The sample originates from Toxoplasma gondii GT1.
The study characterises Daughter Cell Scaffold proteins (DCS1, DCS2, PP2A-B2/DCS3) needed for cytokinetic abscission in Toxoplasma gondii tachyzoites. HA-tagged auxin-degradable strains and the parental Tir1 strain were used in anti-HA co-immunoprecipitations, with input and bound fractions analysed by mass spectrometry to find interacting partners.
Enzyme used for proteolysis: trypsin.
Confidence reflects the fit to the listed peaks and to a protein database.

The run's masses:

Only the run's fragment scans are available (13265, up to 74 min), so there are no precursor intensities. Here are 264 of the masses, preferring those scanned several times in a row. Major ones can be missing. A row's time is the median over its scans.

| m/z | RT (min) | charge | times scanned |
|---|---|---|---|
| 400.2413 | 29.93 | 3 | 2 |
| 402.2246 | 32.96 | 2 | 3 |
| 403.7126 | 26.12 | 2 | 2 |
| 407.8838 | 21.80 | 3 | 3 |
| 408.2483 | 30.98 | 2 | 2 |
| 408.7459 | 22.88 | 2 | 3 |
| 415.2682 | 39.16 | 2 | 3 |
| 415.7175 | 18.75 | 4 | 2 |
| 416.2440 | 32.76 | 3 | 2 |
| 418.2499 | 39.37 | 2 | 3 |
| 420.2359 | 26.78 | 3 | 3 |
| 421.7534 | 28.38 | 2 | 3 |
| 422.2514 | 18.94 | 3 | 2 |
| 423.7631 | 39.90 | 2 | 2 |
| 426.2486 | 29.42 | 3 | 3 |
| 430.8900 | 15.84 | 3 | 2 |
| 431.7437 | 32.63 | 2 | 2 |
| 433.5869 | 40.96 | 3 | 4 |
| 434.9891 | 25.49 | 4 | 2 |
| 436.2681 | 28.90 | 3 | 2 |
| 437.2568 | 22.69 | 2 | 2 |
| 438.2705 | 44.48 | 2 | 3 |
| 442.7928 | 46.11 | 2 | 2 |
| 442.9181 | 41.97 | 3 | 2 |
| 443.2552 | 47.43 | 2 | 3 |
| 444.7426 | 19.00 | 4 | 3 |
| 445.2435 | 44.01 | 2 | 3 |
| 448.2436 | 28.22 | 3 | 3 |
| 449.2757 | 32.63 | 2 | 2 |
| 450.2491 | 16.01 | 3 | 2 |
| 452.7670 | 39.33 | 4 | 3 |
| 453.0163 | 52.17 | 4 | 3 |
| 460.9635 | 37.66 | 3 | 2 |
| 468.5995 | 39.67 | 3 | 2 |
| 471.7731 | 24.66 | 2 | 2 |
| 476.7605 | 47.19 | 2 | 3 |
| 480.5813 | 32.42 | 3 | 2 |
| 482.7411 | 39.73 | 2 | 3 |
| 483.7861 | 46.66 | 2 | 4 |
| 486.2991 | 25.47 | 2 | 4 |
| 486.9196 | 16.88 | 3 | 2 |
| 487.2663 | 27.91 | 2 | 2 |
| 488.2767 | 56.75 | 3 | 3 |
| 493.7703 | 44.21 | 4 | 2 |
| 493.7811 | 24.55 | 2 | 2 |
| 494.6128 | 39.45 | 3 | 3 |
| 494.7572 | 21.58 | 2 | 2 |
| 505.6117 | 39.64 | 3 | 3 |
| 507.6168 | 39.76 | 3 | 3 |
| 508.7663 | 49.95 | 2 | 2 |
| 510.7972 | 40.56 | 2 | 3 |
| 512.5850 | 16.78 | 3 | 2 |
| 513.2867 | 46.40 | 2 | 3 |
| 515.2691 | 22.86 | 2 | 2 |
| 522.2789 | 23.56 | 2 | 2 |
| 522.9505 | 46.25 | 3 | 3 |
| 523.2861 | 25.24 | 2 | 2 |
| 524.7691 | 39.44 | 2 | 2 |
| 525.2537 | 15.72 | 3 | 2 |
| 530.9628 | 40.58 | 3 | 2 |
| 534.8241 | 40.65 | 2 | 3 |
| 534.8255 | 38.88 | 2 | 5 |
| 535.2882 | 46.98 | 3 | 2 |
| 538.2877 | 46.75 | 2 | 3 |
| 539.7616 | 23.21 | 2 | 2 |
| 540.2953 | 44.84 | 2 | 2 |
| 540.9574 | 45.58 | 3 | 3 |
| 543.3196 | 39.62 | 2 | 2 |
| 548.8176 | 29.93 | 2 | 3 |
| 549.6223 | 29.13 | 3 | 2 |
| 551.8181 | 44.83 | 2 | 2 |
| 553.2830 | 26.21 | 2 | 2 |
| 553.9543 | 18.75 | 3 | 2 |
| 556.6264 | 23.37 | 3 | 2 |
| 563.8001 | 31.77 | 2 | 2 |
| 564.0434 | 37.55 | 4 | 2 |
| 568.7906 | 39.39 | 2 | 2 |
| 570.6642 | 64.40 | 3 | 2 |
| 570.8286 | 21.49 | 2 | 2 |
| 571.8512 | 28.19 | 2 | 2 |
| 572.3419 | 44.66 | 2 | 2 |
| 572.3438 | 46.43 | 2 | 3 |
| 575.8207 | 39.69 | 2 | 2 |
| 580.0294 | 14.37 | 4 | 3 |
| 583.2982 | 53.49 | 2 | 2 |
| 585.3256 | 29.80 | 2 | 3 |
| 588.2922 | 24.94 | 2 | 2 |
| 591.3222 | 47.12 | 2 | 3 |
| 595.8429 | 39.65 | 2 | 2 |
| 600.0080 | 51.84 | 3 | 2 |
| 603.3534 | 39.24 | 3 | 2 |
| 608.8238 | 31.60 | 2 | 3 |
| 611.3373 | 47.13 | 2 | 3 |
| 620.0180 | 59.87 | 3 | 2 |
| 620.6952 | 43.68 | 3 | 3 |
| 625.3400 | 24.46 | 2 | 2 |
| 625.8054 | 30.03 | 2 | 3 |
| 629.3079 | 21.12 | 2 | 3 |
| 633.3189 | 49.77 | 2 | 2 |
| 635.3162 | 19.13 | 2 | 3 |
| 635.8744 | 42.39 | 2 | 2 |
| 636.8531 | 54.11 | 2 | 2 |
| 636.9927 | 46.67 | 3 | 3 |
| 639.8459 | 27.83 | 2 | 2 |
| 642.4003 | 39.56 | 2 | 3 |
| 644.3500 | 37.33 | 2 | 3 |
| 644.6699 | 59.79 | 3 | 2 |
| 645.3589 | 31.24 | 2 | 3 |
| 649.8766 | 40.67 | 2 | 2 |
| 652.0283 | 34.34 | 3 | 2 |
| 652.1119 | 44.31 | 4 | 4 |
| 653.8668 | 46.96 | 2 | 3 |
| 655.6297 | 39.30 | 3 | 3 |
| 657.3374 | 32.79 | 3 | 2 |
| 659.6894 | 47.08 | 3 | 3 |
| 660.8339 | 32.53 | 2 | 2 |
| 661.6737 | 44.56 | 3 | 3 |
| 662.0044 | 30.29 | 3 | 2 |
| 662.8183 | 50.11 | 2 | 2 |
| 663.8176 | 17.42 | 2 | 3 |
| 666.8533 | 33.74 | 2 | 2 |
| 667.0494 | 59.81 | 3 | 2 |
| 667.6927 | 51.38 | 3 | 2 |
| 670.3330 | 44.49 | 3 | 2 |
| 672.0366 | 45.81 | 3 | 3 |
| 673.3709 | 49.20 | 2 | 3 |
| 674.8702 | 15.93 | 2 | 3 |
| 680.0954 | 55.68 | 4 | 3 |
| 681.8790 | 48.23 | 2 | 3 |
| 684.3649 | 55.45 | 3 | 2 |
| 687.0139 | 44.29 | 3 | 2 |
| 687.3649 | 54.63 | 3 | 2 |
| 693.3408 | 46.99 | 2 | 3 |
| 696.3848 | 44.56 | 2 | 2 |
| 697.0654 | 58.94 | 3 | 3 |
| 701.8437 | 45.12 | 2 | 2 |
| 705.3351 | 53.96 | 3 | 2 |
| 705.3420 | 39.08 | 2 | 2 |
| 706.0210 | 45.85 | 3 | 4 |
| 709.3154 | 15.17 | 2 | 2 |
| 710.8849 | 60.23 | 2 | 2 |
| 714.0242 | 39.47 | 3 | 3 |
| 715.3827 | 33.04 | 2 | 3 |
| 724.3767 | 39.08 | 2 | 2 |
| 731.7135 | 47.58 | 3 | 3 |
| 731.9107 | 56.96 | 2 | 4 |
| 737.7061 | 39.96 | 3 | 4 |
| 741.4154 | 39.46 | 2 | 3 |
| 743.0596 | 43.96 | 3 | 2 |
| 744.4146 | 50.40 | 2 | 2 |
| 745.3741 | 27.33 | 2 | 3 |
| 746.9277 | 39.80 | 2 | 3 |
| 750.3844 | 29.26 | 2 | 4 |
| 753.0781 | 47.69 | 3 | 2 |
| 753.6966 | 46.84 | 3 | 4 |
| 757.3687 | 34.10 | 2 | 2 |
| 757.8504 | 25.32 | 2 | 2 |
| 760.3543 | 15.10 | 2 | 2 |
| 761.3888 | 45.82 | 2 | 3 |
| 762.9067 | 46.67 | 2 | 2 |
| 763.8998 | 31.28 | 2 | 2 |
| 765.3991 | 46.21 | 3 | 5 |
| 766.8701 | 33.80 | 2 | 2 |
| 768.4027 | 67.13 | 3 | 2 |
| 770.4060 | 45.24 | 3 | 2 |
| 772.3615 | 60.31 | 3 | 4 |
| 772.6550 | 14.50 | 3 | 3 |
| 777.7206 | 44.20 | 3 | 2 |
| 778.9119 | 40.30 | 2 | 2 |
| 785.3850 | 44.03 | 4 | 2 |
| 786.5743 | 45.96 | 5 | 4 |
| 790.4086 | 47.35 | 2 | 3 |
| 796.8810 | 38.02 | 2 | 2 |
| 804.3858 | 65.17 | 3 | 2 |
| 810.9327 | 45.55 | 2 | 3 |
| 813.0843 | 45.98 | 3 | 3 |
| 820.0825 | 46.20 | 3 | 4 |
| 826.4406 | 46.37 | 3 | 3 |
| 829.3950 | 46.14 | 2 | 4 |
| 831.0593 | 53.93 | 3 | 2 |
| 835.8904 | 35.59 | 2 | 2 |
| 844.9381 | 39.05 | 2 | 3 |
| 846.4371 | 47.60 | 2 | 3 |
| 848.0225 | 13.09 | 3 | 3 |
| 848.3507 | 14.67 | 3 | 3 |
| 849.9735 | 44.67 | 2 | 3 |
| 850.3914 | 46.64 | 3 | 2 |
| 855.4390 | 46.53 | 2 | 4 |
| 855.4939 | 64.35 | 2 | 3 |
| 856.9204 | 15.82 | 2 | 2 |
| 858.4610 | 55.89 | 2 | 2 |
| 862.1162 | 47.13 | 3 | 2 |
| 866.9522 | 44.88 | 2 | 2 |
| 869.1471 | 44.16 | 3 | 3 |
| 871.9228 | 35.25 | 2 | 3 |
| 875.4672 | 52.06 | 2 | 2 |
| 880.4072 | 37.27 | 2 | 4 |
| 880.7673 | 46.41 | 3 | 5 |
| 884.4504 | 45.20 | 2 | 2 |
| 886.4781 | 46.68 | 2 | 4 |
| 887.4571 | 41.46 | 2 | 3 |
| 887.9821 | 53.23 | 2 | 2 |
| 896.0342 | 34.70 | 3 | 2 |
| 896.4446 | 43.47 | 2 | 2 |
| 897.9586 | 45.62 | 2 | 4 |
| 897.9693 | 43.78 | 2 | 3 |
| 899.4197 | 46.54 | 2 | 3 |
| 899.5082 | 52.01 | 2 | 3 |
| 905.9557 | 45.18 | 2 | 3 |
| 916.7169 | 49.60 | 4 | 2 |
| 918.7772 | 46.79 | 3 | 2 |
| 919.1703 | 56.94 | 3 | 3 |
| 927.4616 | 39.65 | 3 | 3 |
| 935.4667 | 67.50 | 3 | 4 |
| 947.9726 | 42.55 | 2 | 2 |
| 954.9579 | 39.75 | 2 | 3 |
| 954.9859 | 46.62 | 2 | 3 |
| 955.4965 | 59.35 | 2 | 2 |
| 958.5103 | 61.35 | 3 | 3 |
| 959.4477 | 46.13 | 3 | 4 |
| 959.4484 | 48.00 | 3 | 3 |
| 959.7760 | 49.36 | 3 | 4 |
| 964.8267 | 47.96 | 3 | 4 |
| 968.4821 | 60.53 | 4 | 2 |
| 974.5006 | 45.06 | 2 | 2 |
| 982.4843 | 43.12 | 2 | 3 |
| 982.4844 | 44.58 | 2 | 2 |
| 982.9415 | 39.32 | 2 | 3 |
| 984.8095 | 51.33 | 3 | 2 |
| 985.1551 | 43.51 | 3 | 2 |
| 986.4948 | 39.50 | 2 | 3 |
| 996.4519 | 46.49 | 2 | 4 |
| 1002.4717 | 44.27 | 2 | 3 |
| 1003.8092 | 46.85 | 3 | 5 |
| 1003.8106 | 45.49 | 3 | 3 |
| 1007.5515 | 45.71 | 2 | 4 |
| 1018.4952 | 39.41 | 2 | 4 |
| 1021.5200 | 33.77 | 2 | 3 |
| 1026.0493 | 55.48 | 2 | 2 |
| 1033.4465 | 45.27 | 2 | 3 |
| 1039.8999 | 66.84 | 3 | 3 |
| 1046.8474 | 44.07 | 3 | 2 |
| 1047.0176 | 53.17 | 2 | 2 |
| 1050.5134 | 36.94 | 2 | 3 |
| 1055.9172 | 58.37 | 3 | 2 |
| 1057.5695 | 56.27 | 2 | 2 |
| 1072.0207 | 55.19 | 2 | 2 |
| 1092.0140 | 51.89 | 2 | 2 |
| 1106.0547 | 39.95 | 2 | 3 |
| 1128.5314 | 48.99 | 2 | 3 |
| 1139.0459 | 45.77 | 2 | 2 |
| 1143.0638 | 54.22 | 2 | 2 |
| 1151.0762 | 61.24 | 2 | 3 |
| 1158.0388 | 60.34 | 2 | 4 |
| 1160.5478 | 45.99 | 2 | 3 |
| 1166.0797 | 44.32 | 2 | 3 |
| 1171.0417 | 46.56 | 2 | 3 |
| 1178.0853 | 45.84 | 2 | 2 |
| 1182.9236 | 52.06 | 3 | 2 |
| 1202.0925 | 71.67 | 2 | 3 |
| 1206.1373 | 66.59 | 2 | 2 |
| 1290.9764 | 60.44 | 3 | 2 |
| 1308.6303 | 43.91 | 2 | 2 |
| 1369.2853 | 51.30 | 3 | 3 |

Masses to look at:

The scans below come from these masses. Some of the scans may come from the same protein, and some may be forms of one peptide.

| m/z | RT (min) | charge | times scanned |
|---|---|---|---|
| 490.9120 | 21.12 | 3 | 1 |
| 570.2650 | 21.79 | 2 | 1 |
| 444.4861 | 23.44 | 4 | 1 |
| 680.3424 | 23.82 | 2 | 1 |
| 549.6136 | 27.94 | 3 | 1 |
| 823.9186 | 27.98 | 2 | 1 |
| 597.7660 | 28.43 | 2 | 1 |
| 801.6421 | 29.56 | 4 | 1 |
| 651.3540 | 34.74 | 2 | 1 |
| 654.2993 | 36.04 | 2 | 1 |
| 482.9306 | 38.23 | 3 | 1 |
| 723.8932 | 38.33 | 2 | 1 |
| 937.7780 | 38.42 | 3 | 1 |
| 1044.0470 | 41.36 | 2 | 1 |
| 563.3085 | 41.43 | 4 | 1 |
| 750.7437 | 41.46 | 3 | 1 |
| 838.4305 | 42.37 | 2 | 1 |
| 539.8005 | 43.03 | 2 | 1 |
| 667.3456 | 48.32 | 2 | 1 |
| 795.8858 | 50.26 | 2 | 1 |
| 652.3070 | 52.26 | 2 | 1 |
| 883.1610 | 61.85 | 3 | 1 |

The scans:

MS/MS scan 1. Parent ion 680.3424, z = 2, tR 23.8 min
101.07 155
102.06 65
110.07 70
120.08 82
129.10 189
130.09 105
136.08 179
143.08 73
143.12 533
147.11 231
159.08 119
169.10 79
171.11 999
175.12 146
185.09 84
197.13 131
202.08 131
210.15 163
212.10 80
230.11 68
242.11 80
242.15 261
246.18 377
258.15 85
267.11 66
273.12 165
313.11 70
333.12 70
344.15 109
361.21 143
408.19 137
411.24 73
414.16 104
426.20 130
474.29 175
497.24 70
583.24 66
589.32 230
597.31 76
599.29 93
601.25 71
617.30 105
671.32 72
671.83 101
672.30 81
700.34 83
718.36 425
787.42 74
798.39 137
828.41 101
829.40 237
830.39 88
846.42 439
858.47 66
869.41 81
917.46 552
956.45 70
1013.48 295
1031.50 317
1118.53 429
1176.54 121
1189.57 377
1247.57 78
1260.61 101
Peak identities: 171.11 -> b2; 917.46 -> y8; 143.12 -> a2; 846.42 -> y7; 1118.53 -> y10; 718.36 -> y6; 246.18 -> y2; 1189.57 -> y11; 1031.50 -> y9; 242.15 -> b3; 829.40 -> y7-NH3; 147.11 -> y1; 589.32 -> y5; 129.10 -> y1-H2O; 474.29 -> y4; 273.12 -> internal ASN; 101.07 -> imm. Q; 361.21 -> y3; 202.08 -> internal SN; 426.20 -> b5-NH3; 159.08 -> internal AS; 344.15 -> internal AASN; 130.09 -> y1-NH3; 1260.61 -> y12; 671.83 -> precursor-NH3++; 828.41 -> y7-H2O; 212.10 -> internal AAS-H2O; 143.08 -> internal AA; 497.24 -> b6-NH3; 230.11 -> internal AAS; 102.06 -> imm. E
Peptide matches:
* VAASNAQEDLDVK (confidence 0.99)
From: Tetratricopeptide repeat-containing protein (TGGT1_294898, S7VXI5)

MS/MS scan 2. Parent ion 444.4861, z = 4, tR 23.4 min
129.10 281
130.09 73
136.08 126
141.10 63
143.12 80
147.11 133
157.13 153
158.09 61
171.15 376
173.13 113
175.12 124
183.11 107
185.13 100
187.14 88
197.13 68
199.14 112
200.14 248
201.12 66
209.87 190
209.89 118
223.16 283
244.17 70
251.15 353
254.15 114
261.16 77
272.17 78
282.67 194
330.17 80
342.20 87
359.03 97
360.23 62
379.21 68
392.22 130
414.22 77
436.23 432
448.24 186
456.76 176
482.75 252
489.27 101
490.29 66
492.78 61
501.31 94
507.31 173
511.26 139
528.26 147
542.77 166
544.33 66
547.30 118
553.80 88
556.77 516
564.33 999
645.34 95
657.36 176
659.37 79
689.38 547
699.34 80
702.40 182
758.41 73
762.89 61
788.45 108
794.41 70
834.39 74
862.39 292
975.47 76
Peak identities: 564.33 -> y5; 556.77 -> b9++; 251.15 -> b2; 223.16 -> a2; 129.10 -> y1-H2O; 282.67 -> y5++; 448.24 -> b7++; 507.31 -> y4; 528.26 -> b8++; 147.11 -> y1; 136.08 -> imm. Y; 547.30 -> y5-NH3; 254.15 -> y4++; 342.20 -> b5++; 414.22 -> b3; 130.09 -> y1-NH3; 762.89 -> y13++
Peptide matches:
* HLYIRPDC(cam)GVGGFRK (confidence 0.99)
From: Ribosomal protein RPS19 (TGGT1_212290, S7UVX4)

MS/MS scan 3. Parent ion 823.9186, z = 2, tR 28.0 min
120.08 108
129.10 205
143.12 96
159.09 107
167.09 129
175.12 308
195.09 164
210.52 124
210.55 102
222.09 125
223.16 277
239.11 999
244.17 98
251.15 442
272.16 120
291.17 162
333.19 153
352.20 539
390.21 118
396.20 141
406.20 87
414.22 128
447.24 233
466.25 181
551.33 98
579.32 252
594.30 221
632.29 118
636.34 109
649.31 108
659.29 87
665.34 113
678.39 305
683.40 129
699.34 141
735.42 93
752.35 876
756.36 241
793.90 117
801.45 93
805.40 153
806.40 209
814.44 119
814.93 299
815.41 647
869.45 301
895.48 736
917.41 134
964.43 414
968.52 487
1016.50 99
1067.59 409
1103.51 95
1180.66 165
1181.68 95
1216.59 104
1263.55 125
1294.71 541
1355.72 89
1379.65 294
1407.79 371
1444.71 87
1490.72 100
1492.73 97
Peak identities: 752.35 -> y7; 895.48 -> b7; 815.41 -> precursor-NH3++; 251.15 -> b2; 964.43 -> y9; 175.12 -> y1; 1379.65 -> y12-NH3; 223.16 -> a2; 396.20 -> b3-H2O; 683.40 -> b5; 414.22 -> b3; 120.08 -> imm. F; 1216.59 -> y11-NH3; 1492.73 -> y13-NH3; 1103.51 -> y10-NH3
Peptide matches:
* HLYIRPDC(cam)GVGGFR (confidence 0.90)
From: Ribosomal protein RPS19 (TGGT1_212290, S7UVX4)

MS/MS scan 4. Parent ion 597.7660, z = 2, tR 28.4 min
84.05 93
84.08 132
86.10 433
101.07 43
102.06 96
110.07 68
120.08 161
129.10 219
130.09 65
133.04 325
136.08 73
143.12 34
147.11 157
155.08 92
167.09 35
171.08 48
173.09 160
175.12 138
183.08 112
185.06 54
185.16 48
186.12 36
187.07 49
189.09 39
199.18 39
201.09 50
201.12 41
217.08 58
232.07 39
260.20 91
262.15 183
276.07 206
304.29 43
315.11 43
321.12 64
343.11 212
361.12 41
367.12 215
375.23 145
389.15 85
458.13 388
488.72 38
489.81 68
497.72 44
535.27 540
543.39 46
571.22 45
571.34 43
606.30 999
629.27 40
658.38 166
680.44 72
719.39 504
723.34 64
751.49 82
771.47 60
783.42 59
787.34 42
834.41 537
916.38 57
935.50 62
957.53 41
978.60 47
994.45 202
Peak identities: 606.30 -> y5; 535.27 -> y4; 834.41 -> y7; 719.39 -> y6; 86.10 -> imm. L/I; 458.13 -> b4-H2O; 133.04 -> imm. C(cam); 343.11 -> b3-H2O; 276.07 -> internal C(cam)D; 994.45 -> y8; 262.15 -> y2; 173.09 -> a2; 375.23 -> y3; 175.12 -> y1; 183.08 -> b2-H2O; 102.06 -> a1; 84.05 -> imm. E-H2O; 389.15 -> internal C(cam)DL; 201.09 -> b2; 571.22 -> b5-H2O; 497.72 -> y8++; 201.12 -> internal LS; 361.12 -> b3; 232.07 -> internal AC(cam); 488.72 -> y8-H2O++
Peptide matches:
* EAC(cam)DLAC(cam)LSR (confidence 0.99)
From: Tetratricopeptide repeat-containing protein (TGGT1_294898, S7VXI5)

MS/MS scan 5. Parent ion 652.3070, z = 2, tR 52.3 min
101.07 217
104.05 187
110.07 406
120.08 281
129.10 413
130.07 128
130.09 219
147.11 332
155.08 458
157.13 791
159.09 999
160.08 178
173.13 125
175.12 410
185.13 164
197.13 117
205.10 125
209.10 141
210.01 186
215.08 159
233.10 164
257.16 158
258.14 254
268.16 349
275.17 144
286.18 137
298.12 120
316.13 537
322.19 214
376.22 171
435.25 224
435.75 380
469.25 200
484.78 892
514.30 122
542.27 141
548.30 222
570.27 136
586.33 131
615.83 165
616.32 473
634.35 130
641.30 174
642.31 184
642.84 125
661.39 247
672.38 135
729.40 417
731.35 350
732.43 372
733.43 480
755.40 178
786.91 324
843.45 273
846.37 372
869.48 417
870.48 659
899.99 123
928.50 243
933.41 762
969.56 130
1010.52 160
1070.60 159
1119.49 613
Peak identities: 159.09 -> imm. W; 157.13 -> a2; 933.41 -> y7; 1119.49 -> y8; 616.32 -> y4; 175.12 -> y1; 846.37 -> y6; 731.35 -> y5; 120.08 -> imm. F; 322.19 -> y2; 469.25 -> y3; 185.13 -> b2
Peptide matches:
* AIWSDDFFFR (confidence 0.99)
From: Putative peptidyl-prolyl cis-trans isomerase E (TGGT1_268750, A0A125YIH7)

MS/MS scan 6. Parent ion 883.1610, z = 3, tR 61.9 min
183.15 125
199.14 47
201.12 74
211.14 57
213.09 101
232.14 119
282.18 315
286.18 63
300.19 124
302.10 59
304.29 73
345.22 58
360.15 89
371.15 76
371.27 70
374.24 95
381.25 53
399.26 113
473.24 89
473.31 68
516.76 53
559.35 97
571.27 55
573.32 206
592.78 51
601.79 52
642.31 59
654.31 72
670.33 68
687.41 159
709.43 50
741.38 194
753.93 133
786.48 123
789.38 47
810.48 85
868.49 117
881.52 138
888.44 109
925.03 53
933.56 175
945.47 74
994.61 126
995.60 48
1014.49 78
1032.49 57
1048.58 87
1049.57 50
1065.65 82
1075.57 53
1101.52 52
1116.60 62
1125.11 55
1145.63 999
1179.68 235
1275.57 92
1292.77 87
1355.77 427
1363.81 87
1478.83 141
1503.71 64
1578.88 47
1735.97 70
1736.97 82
Peak identities: 282.18 -> b3-H2O; 1179.68 -> y12; 1478.83 -> y15; 881.52 -> y9; 994.61 -> y10; 300.19 -> b3; 868.49 -> y18++; 399.26 -> b4; 374.24 -> y4; 1363.81 -> y14; 1292.77 -> y13; 810.48 -> y8; 1065.65 -> y11; 1736.97 -> y18 13C; 201.12 -> b2; 371.27 -> a4; 1735.97 -> y18; 473.31 -> y5; 286.18 -> internal SVV; 1116.60 -> y23-NH3++; 302.10 -> internal DDA; 1125.11 -> y23++; 925.03 -> y19++; 1075.57 -> y22++; 381.25 -> b4-H2O; 709.43 -> y7
Peptide matches:
* LSVVVDDALGTVDAINALATHVVGAVK (confidence 0.99)
From: Tetratricopeptide repeat-containing protein (TGGT1_294898, S7VXI5)
Likely interfering peptide: VPGTDSLAFGSC(cam)TPLPDFVQTLIGR, 3+, precursor 883.45. Ions: 232.14 -> y2; 345.22 -> y3; 559.35 -> y5; 687.41 -> y6; 741.38 -> b8; 786.48 -> y7; 888.44 -> b9; 945.47 -> b10; 1032.49 -> b11; 1048.58 -> y9; 1145.63 -> y10; 1355.77 -> y12; 1503.71 -> b15

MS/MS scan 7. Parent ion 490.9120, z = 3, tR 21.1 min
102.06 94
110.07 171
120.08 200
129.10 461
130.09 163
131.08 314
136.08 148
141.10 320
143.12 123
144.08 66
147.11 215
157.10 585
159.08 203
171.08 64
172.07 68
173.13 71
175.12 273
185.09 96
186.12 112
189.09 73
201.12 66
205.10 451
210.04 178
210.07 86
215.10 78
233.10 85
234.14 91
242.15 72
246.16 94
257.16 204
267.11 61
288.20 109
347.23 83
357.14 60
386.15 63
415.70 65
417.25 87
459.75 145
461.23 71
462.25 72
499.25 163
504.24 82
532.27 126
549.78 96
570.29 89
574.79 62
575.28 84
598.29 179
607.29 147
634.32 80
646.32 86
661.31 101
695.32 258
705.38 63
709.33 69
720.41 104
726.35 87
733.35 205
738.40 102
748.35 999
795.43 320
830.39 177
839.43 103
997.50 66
Peak identities: 129.10 -> y1-H2O; 131.08 -> a2; 147.11 -> y1; 257.16 -> y3-H2O; 159.08 -> b2; 598.29 -> y6; 110.07 -> imm. H; 130.09 -> y1-NH3; 499.25 -> y10++; 607.29 -> y12++; 839.43 -> y8; 549.78 -> y11++; 102.06 -> imm. E; 726.35 -> y7; 461.23 -> y5; 709.33 -> y7-NH3; 201.12 -> y2-NH3; 997.50 -> y10
Peptide matches:
* SAVDTSALQHEGGAK (confidence 0.99)
From: Putative 60S ribosomal protein L7-B (TGGT1_250730, S7V062)

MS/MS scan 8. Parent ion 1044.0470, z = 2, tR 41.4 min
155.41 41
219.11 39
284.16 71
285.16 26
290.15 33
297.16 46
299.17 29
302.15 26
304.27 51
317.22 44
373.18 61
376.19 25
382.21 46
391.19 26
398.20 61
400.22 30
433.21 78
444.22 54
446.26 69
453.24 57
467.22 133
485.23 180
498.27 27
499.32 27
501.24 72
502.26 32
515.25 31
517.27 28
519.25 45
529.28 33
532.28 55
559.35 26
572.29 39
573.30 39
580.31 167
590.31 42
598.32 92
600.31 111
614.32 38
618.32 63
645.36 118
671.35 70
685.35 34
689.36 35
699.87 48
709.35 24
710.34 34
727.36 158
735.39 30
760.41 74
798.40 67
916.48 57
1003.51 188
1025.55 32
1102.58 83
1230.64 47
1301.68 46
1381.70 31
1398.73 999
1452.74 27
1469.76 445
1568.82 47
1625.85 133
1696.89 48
Peak identities: 1398.73 -> y15; 1469.76 -> y16; 1003.51 -> y11; 1625.85 -> y18; 645.36 -> y7; 600.31 -> b7-H2O; 1102.58 -> y12; 433.21 -> y5; 760.41 -> y8; 501.24 -> b6-H2O; 671.35 -> b8-H2O; 618.32 -> b7; 373.18 -> b4-H2O; 916.48 -> y10; 532.28 -> y6; 444.22 -> b5-H2O; 1696.89 -> y19; 699.87 -> y15++; 1230.64 -> y13; 1568.82 -> y17; 1301.68 -> y14; 297.16 -> internal PAQ; 519.25 -> b6; 219.11 -> b2; 689.36 -> b8; 290.15 -> b3; 502.26 -> y11++; 515.25 -> y6-NH3; 1381.70 -> y15-NH3; 735.39 -> y16++; 299.17 -> internal AQV; 1452.74 -> y16-NH3; 391.19 -> b4; 302.15 -> y3-NH3; 376.19 -> y4
Peptide matches:
* AFATAGVAPAQVSGVDIVGGGSR (confidence 0.99)
From: Tetratricopeptide repeat-containing protein (TGGT1_294898, S7VXI5)

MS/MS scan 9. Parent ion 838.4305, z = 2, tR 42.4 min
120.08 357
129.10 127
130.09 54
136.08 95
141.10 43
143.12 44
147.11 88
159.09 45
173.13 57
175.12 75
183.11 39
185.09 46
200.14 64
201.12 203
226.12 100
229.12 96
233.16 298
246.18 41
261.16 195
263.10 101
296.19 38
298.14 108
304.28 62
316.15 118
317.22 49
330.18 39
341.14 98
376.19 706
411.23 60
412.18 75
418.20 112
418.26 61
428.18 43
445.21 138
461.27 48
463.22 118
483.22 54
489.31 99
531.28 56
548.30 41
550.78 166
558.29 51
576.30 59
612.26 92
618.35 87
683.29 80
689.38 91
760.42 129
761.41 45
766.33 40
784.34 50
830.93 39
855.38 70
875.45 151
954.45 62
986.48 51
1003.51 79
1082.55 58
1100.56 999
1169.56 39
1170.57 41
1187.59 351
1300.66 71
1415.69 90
Peak identities: 1100.56 -> y11; 376.19 -> b3; 120.08 -> imm. F; 1187.59 -> y12; 233.16 -> a2; 201.12 -> internal LS; 261.16 -> b2; 550.78 -> y11++; 875.45 -> y9; 760.42 -> y8; 129.10 -> y1-H2O; 316.15 -> internal DLS; 463.22 -> internal FDLS; 298.14 -> internal DLS-H2O; 263.10 -> internal FD; 226.12 -> internal PQ; 489.31 -> y5; 341.14 -> internal PQD; 229.12 -> internal DL; 612.26 -> internal PQDAAE; 689.38 -> y7; 1415.69 -> y14; 147.11 -> y1; 618.35 -> y6; 1003.51 -> y10; 412.18 -> internal PQDA; 1300.66 -> y13; 418.26 -> y4; 576.30 -> b5; 1082.55 -> y11-H2O; 173.13 -> internal LS-CO; 130.09 -> y1-NH3; 483.22 -> internal PQDAA; 986.48 -> y10-NH3; 558.29 -> b5-H2O; 317.22 -> y3; 185.09 -> internal SP; 428.18 -> internal SPQD; 1170.57 -> y12-NH3; 246.18 -> y2; 548.30 -> a5; 183.11 -> internal LS-H2O
Peptide matches:
* LFDLSPQDAAEATAVK (confidence 0.99)
From: Tetratricopeptide repeat-containing protein (TGGT1_294898, S7VXI5)

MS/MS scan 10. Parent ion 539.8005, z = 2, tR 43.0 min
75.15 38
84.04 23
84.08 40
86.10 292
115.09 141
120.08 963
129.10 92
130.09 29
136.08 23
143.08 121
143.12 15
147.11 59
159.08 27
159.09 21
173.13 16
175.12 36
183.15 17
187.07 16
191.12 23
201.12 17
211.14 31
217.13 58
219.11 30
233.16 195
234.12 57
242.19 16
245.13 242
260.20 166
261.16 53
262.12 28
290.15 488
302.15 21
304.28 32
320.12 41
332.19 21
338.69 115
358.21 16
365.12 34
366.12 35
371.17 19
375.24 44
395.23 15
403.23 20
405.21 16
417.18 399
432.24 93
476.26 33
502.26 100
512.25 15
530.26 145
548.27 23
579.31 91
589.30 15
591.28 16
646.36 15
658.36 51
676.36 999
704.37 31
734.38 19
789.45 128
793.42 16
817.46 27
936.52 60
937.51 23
Peak identities: 676.36 -> y6; 120.08 -> imm. F; 290.15 -> b3; 417.18 -> internal PFGD; 86.10 -> imm. L/I; 245.13 -> internal PF; 233.16 -> internal FL-CO; 260.20 -> y2; 530.26 -> internal PFGDI; 115.09 -> a2; 789.45 -> y7; 143.08 -> b2; 338.69 -> y6++; 432.24 -> y4; 129.10 -> y1-H2O; 579.31 -> y5; 936.52 -> y8; 147.11 -> y1; 217.13 -> internal PF-CO; 261.16 -> internal FL; 658.36 -> y6-H2O; 375.24 -> a4; 320.12 -> internal FGD; 84.08 -> imm. K-NH3; 704.37 -> b7; 211.14 -> internal LP; 219.11 -> internal AF; 130.09 -> y1-NH3; 191.12 -> internal AF-CO; 332.19 -> internal AFL; 302.15 -> internal PFG; 403.23 -> b4; 183.15 -> internal LP-CO; 358.21 -> internal FLP; 242.19 -> y2-H2O; 395.23 -> y7++
Peptide matches:
* AAFLPFGDIK (confidence 0.99)
From: Putative peptidyl-prolyl cis-trans isomerase E (TGGT1_268750, A0A125YIH7)

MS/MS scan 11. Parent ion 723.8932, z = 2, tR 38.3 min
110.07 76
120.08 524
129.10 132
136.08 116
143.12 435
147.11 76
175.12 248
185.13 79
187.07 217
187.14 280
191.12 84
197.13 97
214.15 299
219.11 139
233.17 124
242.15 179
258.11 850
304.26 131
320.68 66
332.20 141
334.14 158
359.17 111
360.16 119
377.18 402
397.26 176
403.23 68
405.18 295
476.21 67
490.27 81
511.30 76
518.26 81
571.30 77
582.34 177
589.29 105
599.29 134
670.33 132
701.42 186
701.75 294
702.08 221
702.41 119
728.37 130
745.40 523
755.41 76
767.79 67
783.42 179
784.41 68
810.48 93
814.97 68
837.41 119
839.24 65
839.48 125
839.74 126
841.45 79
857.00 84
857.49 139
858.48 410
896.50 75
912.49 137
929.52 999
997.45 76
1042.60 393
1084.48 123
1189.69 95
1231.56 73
Peak identities: 929.52 -> y8; 258.11 -> b3; 120.08 -> imm. F; 745.40 -> y6; 858.48 -> y7; 377.18 -> a4; 1042.60 -> y9; 405.18 -> b4; 187.07 -> b2; 582.34 -> y5; 397.26 -> y3; 334.14 -> internal DAF; 332.20 -> internal AFI; 219.11 -> internal AF; 912.49 -> y8-NH3; 129.10 -> y1-H2O; 728.37 -> y6-NH3; 136.08 -> imm. Y; 589.29 -> b6; 1189.69 -> y10; 191.12 -> internal AF-CO; 490.27 -> a5; 518.26 -> b5; 841.45 -> y7-NH3; 185.13 -> internal IA; 571.30 -> b6-H2O; 110.07 -> imm. H; 511.30 -> y4; 147.11 -> y1; 403.23 -> internal AFIA
Peptide matches:
* ADAFIALYANHLK (confidence 0.99)
From: Ribosomal protein RPS19 (TGGT1_212290, S7UVX4)

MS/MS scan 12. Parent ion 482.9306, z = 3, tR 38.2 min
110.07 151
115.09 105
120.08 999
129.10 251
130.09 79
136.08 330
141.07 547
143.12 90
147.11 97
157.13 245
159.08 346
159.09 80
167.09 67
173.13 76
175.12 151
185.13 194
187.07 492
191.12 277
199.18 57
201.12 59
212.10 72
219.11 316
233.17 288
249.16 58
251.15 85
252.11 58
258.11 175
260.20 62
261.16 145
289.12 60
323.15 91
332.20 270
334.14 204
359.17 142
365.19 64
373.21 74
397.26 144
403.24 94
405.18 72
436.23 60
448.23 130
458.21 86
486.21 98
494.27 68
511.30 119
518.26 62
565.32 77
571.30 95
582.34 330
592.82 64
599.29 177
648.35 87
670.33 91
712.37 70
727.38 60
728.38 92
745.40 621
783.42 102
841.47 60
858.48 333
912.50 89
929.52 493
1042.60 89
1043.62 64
The same neutral mass as scan 11, at another charge and at about the same time. The peaks in common include that scan's y1, y3, y4, y5, y6, y7, y8 and y9.
Peak identities: 120.08 -> imm. F; 745.40 -> y6; 929.52 -> y8; 187.07 -> b2; 159.08 -> a2; 858.48 -> y7; 136.08 -> imm. Y; 582.34 -> y5; 219.11 -> internal AF; 233.17 -> internal FI-CO; 191.12 -> internal AF-CO; 332.20 -> internal AFI; 129.10 -> y1-H2O; 157.13 -> internal IA-CO; 334.14 -> internal DAF; 185.13 -> internal IA; 258.11 -> b3; 110.07 -> imm. H; 261.16 -> internal FI; 397.26 -> y3; 511.30 -> y4; 486.21 -> internal YANH; 147.11 -> y1; 403.24 -> internal AFIA; 728.38 -> y6-NH3; 323.15 -> internal ANH; 912.50 -> y8-NH3; 1042.60 -> y9; 251.15 -> internal HL; 130.09 -> y1-NH3; 565.32 -> y5-NH3; 373.21 -> y6++; 405.18 -> b4; 494.27 -> y4-NH3; 365.19 -> internal NHL; 260.20 -> y2; 518.26 -> b5; 436.23 -> internal ANHL; 252.11 -> internal NH
Peptide matches:
* ADAFIALYANHLK (confidence 0.99)
From: Ribosomal protein RPS19 (TGGT1_212290, S7UVX4)

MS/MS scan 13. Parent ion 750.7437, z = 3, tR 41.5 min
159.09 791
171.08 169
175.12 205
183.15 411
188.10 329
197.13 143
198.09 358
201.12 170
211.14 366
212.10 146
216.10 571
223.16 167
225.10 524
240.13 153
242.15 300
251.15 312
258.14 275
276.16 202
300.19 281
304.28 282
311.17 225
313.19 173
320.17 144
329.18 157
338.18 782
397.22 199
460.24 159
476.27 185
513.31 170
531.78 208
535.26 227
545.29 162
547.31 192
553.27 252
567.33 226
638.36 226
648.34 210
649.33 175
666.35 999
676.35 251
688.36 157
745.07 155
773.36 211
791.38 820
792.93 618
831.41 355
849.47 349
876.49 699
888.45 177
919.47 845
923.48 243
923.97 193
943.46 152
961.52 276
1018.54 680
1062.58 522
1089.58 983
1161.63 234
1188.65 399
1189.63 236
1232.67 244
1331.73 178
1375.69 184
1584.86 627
Peak identities: 666.35 -> b6; 1089.58 -> y10; 919.47 -> y8; 791.38 -> y7; 159.09 -> imm. W; 338.18 -> internal ISH; 876.49 -> b8; 1018.54 -> y9; 1584.86 -> y14; 792.93 -> y14++; 216.10 -> b2; 225.10 -> internal SH; 1062.58 -> b9; 183.15 -> internal LP-CO; 1188.65 -> y11; 211.14 -> internal LP; 198.09 -> b2-H2O; 849.47 -> y15++; 188.10 -> a2; 251.15 -> internal HL; 961.52 -> y17++; 258.14 -> y2-H2O; 553.27 -> b5; 676.35 -> y6; 1232.67 -> b11; 1161.63 -> b10; 535.26 -> b5-H2O; 638.36 -> a6; 567.33 -> internal PLWVA; 311.17 -> b3-H2O; 773.36 -> y7-H2O; 648.34 -> b6-H2O; 531.78 -> b9++; 276.16 -> y2; 397.22 -> internal PLW; 547.31 -> y5; 476.27 -> y4; 1331.73 -> b12; 649.33 -> b6-NH3; 201.12 -> internal IS; 223.16 -> internal HL-CO; 545.29 -> y10++; 460.24 -> y8++; 329.18 -> b3; 745.07 -> precursor-NH3+++; 320.17 -> internal ISH-H2O
Peptide matches:
* NTISHLPLWVAVKDEASLEK (confidence 0.99)
From: Tetratricopeptide repeat-containing protein (TGGT1_294898, S7VXI5)

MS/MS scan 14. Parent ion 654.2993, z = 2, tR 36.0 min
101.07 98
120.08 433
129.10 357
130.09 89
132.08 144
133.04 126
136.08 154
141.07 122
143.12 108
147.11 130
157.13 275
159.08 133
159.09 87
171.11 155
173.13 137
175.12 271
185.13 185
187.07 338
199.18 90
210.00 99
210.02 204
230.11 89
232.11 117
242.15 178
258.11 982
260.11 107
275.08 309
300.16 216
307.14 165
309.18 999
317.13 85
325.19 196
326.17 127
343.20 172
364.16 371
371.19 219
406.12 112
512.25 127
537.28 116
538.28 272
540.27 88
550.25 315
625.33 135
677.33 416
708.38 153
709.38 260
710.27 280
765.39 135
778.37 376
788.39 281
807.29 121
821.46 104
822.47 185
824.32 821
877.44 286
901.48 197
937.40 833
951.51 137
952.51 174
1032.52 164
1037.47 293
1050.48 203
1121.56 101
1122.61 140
Peak identities: 258.11 -> b3; 937.40 -> y7; 824.32 -> y6; 364.16 -> y3; 129.10 -> y1-H2O; 187.07 -> b2; 550.25 -> y4; 710.27 -> y5; 371.19 -> b4; 300.16 -> internal DAL; 1050.48 -> y8; 343.20 -> a4; 307.14 -> y2; 159.08 -> a2; 147.11 -> y1; 133.04 -> imm. C(cam); 807.29 -> y6-NH3; 130.09 -> y1-NH3; 230.11 -> a3; 159.09 -> imm. W
Peptide matches:
* ADALLNC(cam)WGC(cam)K (confidence 0.99)
From: Tetratricopeptide repeat-containing protein (TGGT1_294898, S7VXI5)

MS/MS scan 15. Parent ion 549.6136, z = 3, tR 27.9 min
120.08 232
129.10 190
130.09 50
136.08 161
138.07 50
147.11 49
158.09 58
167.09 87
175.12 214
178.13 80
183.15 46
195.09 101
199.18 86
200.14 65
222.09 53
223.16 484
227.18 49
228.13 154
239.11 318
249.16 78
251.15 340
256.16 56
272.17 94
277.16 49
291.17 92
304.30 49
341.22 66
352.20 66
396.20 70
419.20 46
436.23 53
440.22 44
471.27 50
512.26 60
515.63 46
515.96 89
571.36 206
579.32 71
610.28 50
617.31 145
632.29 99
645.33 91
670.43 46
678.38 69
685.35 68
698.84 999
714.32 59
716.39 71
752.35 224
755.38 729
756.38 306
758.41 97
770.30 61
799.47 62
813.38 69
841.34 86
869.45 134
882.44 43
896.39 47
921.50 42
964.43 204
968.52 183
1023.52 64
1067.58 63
Same neutral mass as scan 3, in a different charge state and at about the same time. Shared peaks include that scan's b2, y1, y7 and y9.
Peak identities: 698.84 -> y12++; 755.38 -> y13++; 223.16 -> a2; 251.15 -> b2; 120.08 -> imm. F; 752.35 -> y7; 175.12 -> y1; 964.43 -> y9; 136.08 -> imm. Y; 617.31 -> y11++; 249.16 -> internal LY-CO; 396.20 -> b3-H2O; 158.09 -> y1-NH3; 436.23 -> y4; 277.16 -> internal LY; 419.20 -> y4-NH3
Peptide matches:
* HLYIRPDC(cam)GVGGFR (confidence 0.99)
From: Ribosomal protein RPS19 (TGGT1_212290, S7UVX4)

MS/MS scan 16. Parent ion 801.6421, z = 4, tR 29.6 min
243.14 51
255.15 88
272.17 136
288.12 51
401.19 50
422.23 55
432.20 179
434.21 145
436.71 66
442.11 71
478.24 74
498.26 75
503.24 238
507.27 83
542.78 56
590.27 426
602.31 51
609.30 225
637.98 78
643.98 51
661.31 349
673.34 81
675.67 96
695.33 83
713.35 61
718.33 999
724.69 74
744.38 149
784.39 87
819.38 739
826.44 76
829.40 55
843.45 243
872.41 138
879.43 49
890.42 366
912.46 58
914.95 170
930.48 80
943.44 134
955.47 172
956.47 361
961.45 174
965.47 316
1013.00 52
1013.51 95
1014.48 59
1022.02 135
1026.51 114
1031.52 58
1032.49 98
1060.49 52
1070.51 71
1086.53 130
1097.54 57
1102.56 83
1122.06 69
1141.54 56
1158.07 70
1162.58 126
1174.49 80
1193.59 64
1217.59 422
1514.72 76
Peak identities: 718.33 -> y7; 819.38 -> y8; 590.27 -> y5; 1217.59 -> b13; 890.42 -> y9; 956.47 -> b20-H2O++; 661.31 -> y6; 965.47 -> b20++; 843.45 -> b9; 503.24 -> y4; 609.30 -> b13++; 432.20 -> y3; 961.45 -> y10; 914.95 -> b19++; 744.38 -> b8; 434.21 -> b4; 872.41 -> y9-H2O; 272.17 -> y2; 1022.02 -> b21++; 943.44 -> y10-H2O; 1086.53 -> b22++; 1032.49 -> y11; 1013.51 -> b11-H2O; 255.15 -> y2-NH3; 1102.56 -> b12; 507.27 -> b11-H2O++; 673.34 -> b7; 930.48 -> b10; 1514.72 -> b16; 724.69 -> b22+++; 436.71 -> y9-H2O++; 1031.52 -> b11; 542.78 -> b12-H2O++; 422.23 -> b9++; 1013.00 -> b21-H2O++; 643.98 -> b20+++; 288.12 -> internal TAD; 602.31 -> b6; 879.43 -> b18++
Peptide matches:
* APQHPAAAVSTADPAEKDATLEAAATGASAC(cam)PR (confidence 0.99)
From: Tetratricopeptide repeat-containing protein (TGGT1_294898, S7VXI5)

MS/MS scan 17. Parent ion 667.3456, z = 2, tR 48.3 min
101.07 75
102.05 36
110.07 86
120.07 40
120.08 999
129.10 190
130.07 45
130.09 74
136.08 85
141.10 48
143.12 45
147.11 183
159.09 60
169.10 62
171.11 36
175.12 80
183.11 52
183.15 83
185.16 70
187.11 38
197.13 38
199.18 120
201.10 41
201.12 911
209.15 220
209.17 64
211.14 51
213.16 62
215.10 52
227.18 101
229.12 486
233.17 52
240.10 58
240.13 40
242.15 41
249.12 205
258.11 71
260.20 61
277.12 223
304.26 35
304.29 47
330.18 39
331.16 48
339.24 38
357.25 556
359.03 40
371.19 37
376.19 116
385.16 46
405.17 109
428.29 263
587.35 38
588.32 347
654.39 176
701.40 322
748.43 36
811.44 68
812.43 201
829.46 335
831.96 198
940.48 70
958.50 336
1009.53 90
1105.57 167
Peak identities: 120.08 -> imm. F; 201.12 -> a2; 357.25 -> y3; 229.12 -> b2; 588.32 -> y5; 958.50 -> y8; 829.46 -> y7; 701.40 -> y6; 428.29 -> y4; 277.12 -> internal FE; 249.12 -> internal FE-CO; 812.43 -> y7-NH3; 129.10 -> y1-H2O; 147.11 -> y1; 1105.57 -> y9; 376.19 -> b3; 405.17 -> internal FEQ; 183.15 -> internal PL-CO; 101.07 -> imm. Q; 130.09 -> y1-NH3; 258.11 -> internal EQ; 940.48 -> y8-H2O; 169.10 -> internal AP; 260.20 -> y2; 240.10 -> internal EQ-H2O; 211.14 -> internal PL; 141.10 -> internal AP-CO; 242.15 -> internal QL; 339.24 -> y3-H2O; 371.19 -> internal EQL; 102.05 -> imm. E
Peptide matches:
* DLFEQLC(cam)APLK (confidence 0.99)
From: Tetratricopeptide repeat-containing protein (TGGT1_294898, S7VXI5)

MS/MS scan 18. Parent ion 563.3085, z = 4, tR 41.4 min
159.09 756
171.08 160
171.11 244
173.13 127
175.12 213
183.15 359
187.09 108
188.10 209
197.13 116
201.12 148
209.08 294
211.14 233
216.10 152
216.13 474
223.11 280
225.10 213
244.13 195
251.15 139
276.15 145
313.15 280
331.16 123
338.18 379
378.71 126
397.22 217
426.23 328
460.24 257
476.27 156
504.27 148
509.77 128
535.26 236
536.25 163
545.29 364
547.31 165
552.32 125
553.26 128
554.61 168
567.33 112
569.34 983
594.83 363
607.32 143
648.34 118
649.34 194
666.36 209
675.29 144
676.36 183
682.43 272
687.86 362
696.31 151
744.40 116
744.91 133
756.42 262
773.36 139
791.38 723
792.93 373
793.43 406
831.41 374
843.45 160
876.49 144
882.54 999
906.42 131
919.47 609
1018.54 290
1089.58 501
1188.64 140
The same neutral mass as scan 13, in a different charge state and at about the same time. Shared peaks include scan 13's y7, y8, y8++, y9, y10, y10++, y11 and y14++.
Peak identities: 159.09 -> imm. W; 791.38 -> y7; 919.47 -> y8; 1089.58 -> y10; 216.13 -> internal KD-CO; 793.43 -> y14++ 13C; 338.18 -> internal ISH; 792.93 -> y14++; 545.29 -> y10++; 594.83 -> y11++; 687.86 -> y12++; 183.15 -> internal LP-CO; 1018.54 -> y9; 460.24 -> y8++; 171.11 -> internal VA; 535.26 -> b5-H2O; 211.14 -> internal LP; 397.22 -> internal PLW; 225.10 -> internal SH; 666.36 -> b6; 188.10 -> a2; 244.13 -> internal KD; 649.34 -> b6-NH3; 676.36 -> y6; 547.31 -> y5; 536.25 -> b5-NH3; 843.45 -> b15-H2O++; 476.27 -> y4; 216.10 -> b2; 201.12 -> internal IS; 276.15 -> y2; 876.49 -> b8; 1188.64 -> y11; 251.15 -> internal HL; 773.36 -> y7-H2O; 744.91 -> y13++ 13C; 553.26 -> b5; 509.77 -> y9++; 173.13 -> internal IS-CO; 648.34 -> b6-H2O; 744.40 -> y13++; 567.33 -> internal PLWVA
Peptide matches:
* NTISHLPLWVAVKDEASLEK (confidence 0.99)
From: Tetratricopeptide repeat-containing protein (TGGT1_294898, S7VXI5)

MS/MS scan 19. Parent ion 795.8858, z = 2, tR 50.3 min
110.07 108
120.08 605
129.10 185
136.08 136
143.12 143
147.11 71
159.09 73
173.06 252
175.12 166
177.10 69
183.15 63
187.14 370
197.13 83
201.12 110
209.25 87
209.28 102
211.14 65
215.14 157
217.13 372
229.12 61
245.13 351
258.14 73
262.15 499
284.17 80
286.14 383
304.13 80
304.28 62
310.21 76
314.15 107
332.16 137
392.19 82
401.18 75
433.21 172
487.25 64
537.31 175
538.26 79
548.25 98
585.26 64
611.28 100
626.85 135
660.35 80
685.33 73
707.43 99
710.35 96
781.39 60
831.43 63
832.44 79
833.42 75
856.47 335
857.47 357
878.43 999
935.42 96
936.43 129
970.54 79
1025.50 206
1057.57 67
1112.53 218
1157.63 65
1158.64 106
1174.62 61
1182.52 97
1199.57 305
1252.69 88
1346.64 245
Peak identities: 878.43 -> y8; 120.08 -> imm. F; 262.15 -> y2; 217.13 -> a2; 245.13 -> b2; 1199.57 -> y11; 1346.64 -> y12; 1112.53 -> y10; 1025.50 -> y9; 175.12 -> y1; 332.16 -> internal PFS; 314.15 -> internal PFS-H2O; 611.28 -> y5; 548.25 -> b5-H2O; 710.35 -> y6; 392.19 -> b3; 258.14 -> internal AVS; 781.39 -> y7
Peptide matches:
* FPFSSFPAVSFDSR (confidence 0.99)
From: Tetratricopeptide repeat-containing protein (TGGT1_294898, S7VXI5)

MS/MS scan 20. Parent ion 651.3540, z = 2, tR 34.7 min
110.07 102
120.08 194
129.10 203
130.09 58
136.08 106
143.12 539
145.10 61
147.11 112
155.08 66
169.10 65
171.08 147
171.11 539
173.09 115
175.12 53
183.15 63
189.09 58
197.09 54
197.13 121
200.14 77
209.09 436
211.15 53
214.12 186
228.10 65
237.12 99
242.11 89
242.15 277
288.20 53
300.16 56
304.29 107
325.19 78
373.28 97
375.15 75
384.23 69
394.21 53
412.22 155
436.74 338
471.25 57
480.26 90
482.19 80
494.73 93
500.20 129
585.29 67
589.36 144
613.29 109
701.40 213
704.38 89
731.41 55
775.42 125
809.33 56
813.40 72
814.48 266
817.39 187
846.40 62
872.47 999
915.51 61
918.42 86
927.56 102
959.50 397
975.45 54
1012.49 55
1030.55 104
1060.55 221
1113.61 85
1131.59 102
Peak identities: 872.47 -> y8; 171.11 -> b2; 143.12 -> a2; 959.50 -> y9; 436.74 -> y8++; 242.15 -> b3; 1060.55 -> y10; 129.10 -> y1-H2O; 412.22 -> b5-H2O; 171.08 -> internal TS-H2O; 589.36 -> y5; 500.20 -> internal PADTD; 775.42 -> y7; 173.09 -> internal AT; 147.11 -> y1; 613.29 -> internal PADTDL; 1131.59 -> y11; 373.28 -> y3; 480.26 -> y9++; 704.38 -> y6; 325.19 -> b4-H2O; 155.08 -> internal AT-H2O; 169.10 -> internal PA; 145.10 -> internal AT-CO; 189.09 -> internal TS; 130.09 -> y1-NH3; 471.25 -> y9-H2O++
Peptide matches:
* GLATSPADTDLLK (confidence 0.99)
From: Tetratricopeptide repeat-containing protein (TGGT1_294898, S7VXI5)

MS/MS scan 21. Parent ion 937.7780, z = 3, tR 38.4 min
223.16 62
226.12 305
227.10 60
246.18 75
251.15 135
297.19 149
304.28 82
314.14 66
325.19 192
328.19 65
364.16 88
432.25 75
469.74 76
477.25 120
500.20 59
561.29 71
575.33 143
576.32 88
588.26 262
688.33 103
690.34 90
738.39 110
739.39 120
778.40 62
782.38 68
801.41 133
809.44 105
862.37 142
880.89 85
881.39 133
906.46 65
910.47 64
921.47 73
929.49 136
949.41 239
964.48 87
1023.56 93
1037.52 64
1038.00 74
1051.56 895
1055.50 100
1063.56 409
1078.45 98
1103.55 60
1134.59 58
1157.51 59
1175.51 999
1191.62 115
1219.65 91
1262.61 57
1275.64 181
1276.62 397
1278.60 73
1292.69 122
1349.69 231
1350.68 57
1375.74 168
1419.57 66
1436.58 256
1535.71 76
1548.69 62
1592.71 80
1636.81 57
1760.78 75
Peak identities: 1175.51 -> y11; 1051.56 -> b9; 226.12 -> internal PQ; 588.26 -> y11++; 1436.58 -> y13; 949.41 -> y9; 325.19 -> internal PQV; 1375.74 -> b13; 575.33 -> b5; 862.37 -> y8; 251.15 -> b2; 881.39 -> y17++ 13C; 738.39 -> b6; 809.44 -> b7; 688.33 -> internal PQVYAE; 1078.45 -> y10; 1023.56 -> a9; 1219.65 -> b11; 690.34 -> y6; 880.89 -> y17++; 469.74 -> b8++; 1760.78 -> y17; 246.18 -> y2; 432.25 -> y4; 561.29 -> y5; 314.14 -> internal PES; 1419.57 -> y13-NH3; 223.16 -> a2; 227.10 -> internal PE; 1157.51 -> y11-H2O; 1636.81 -> b15
Peptide matches:
* HLPQVYAELPAGVC(cam)TPESGDEEGEVK (confidence 0.99)
From: Tetratricopeptide repeat-containing protein (TGGT1_294898, S7VXI5)

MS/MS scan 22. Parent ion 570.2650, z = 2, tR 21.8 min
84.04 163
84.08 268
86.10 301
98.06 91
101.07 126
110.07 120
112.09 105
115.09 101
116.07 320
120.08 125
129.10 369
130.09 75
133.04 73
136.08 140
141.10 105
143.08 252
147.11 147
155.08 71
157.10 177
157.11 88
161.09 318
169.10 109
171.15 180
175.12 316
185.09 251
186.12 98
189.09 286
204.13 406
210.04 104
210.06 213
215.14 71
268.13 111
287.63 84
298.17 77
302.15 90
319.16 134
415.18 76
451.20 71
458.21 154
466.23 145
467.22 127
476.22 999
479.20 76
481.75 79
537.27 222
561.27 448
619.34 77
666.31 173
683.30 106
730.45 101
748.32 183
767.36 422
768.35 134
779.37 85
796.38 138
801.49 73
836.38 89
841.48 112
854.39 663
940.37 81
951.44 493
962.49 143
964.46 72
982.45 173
Peak identities: 476.22 -> y9++; 854.39 -> y8; 951.44 -> y9; 767.36 -> y7; 204.13 -> y2; 129.10 -> y1-H2O; 161.09 -> a2; 189.09 -> b2; 84.08 -> imm. K-NH3; 185.09 -> internal PS; 537.27 -> y5; 157.10 -> internal PS-CO; 666.31 -> y6; 84.04 -> imm. E-H2O; 147.11 -> y1; 466.23 -> y4; 319.16 -> y3; 467.22 -> y9-H2O++; 120.08 -> imm. F; 268.13 -> b3-H2O; 186.12 -> y2-H2O; 836.38 -> y8-H2O; 415.18 -> internal PSTE; 130.09 -> y1-NH3
Peptide matches:
* STPSTEAFDGK (confidence 0.99)
From: Tetratricopeptide repeat-containing protein (TGGT1_294898, S7VXI5)
Likely interfering peptide: RWIYC(cam)ANR, 2+, precursor 569.78. Ions: 175.12 -> y1; 619.34 -> b4; 683.30 -> y5; 779.37 -> b5; 796.38 -> y6

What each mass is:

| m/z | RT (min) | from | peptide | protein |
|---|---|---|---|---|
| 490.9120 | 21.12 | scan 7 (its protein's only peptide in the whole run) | SAVDTSALQHEGGAK | Putative 60S ribosomal protein L7-B (S7V062) (rests on one peptide) |
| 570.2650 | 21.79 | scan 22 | STPSTEAFDGK | Tetratricopeptide repeat-containing protein (S7VXI5) |
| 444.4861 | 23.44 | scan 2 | HLYIRPDC(cam)GVGGFRK | Ribosomal protein RPS19 (S7UVX4) |
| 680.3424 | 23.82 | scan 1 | VAASNAQEDLDVK | Tetratricopeptide repeat-containing protein (S7VXI5) |
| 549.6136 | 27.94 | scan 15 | HLYIRPDC(cam)GVGGFR | Ribosomal protein RPS19 (S7UVX4) |
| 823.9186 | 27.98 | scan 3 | HLYIRPDC(cam)GVGGFR | Ribosomal protein RPS19 (S7UVX4) |
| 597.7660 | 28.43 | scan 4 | EAC(cam)DLAC(cam)LSR | Tetratricopeptide repeat-containing protein (S7VXI5) |
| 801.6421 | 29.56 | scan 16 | APQHPAAAVSTADPAEKDATLEAAATGASAC(cam)PR | Tetratricopeptide repeat-containing protein (S7VXI5) |
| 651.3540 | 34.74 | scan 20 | GLATSPADTDLLK | Tetratricopeptide repeat-containing protein (S7VXI5) |
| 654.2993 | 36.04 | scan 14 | ADALLNC(cam)WGC(cam)K | Tetratricopeptide repeat-containing protein (S7VXI5) |
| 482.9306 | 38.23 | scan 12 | ADAFIALYANHLK | Ribosomal protein RPS19 (S7UVX4) |
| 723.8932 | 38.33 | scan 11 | ADAFIALYANHLK | Ribosomal protein RPS19 (S7UVX4) |
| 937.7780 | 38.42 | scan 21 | HLPQVYAELPAGVC(cam)TPESGDEEGEVK | Tetratricopeptide repeat-containing protein (S7VXI5) |
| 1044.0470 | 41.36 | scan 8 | AFATAGVAPAQVSGVDIVGGGSR | Tetratricopeptide repeat-containing protein (S7VXI5) |
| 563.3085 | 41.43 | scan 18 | NTISHLPLWVAVKDEASLEK | Tetratricopeptide repeat-containing protein (S7VXI5) |
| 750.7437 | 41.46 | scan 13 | NTISHLPLWVAVKDEASLEK | Tetratricopeptide repeat-containing protein (S7VXI5) |
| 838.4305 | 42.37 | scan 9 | LFDLSPQDAAEATAVK | Tetratricopeptide repeat-containing protein (S7VXI5) |
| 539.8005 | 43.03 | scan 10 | AAFLPFGDIK | Putative peptidyl-prolyl cis-trans isomerase E (A0A125YIH7) |
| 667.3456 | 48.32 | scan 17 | DLFEQLC(cam)APLK | Tetratricopeptide repeat-containing protein (S7VXI5) |
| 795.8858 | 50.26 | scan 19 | FPFSSFPAVSFDSR | Tetratricopeptide repeat-containing protein (S7VXI5) |
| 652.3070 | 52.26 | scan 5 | AIWSDDFFFR | Putative peptidyl-prolyl cis-trans isomerase E (A0A125YIH7) |
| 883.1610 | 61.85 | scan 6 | LSVVVDDALGTVDAINALATHVVGAVK | Tetratricopeptide repeat-containing protein (S7VXI5) |

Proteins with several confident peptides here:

- Scans 1, 4, 6, 8, 9, 13, 14, 16, 17, 18, 19, 20, 21 and 22: 13 peptides of Tetratricopeptide repeat-containing protein (TGGT1_294898, S7VXI5). These scans cover residues 2-34, 93-103, 121-140, 145-158, 223-232, 272-308, 350-376, 431-441, 451-473, 644-656, 699-714 and 790-802 of its 827 residues.
- Scans 2, 3, 11, 12 and 15: 3 peptides of Ribosomal protein RPS19 (TGGT1_212290, S7UVX4). These scans cover residues 177-189 and 229-243 of its 313 residues.
- Scans 5 and 10: 2 peptides of Putative peptidyl-prolyl cis-trans isomerase E (TGGT1_268750, A0A125YIH7). These scans cover residues 39-48 and 110-119 of its 145 residues.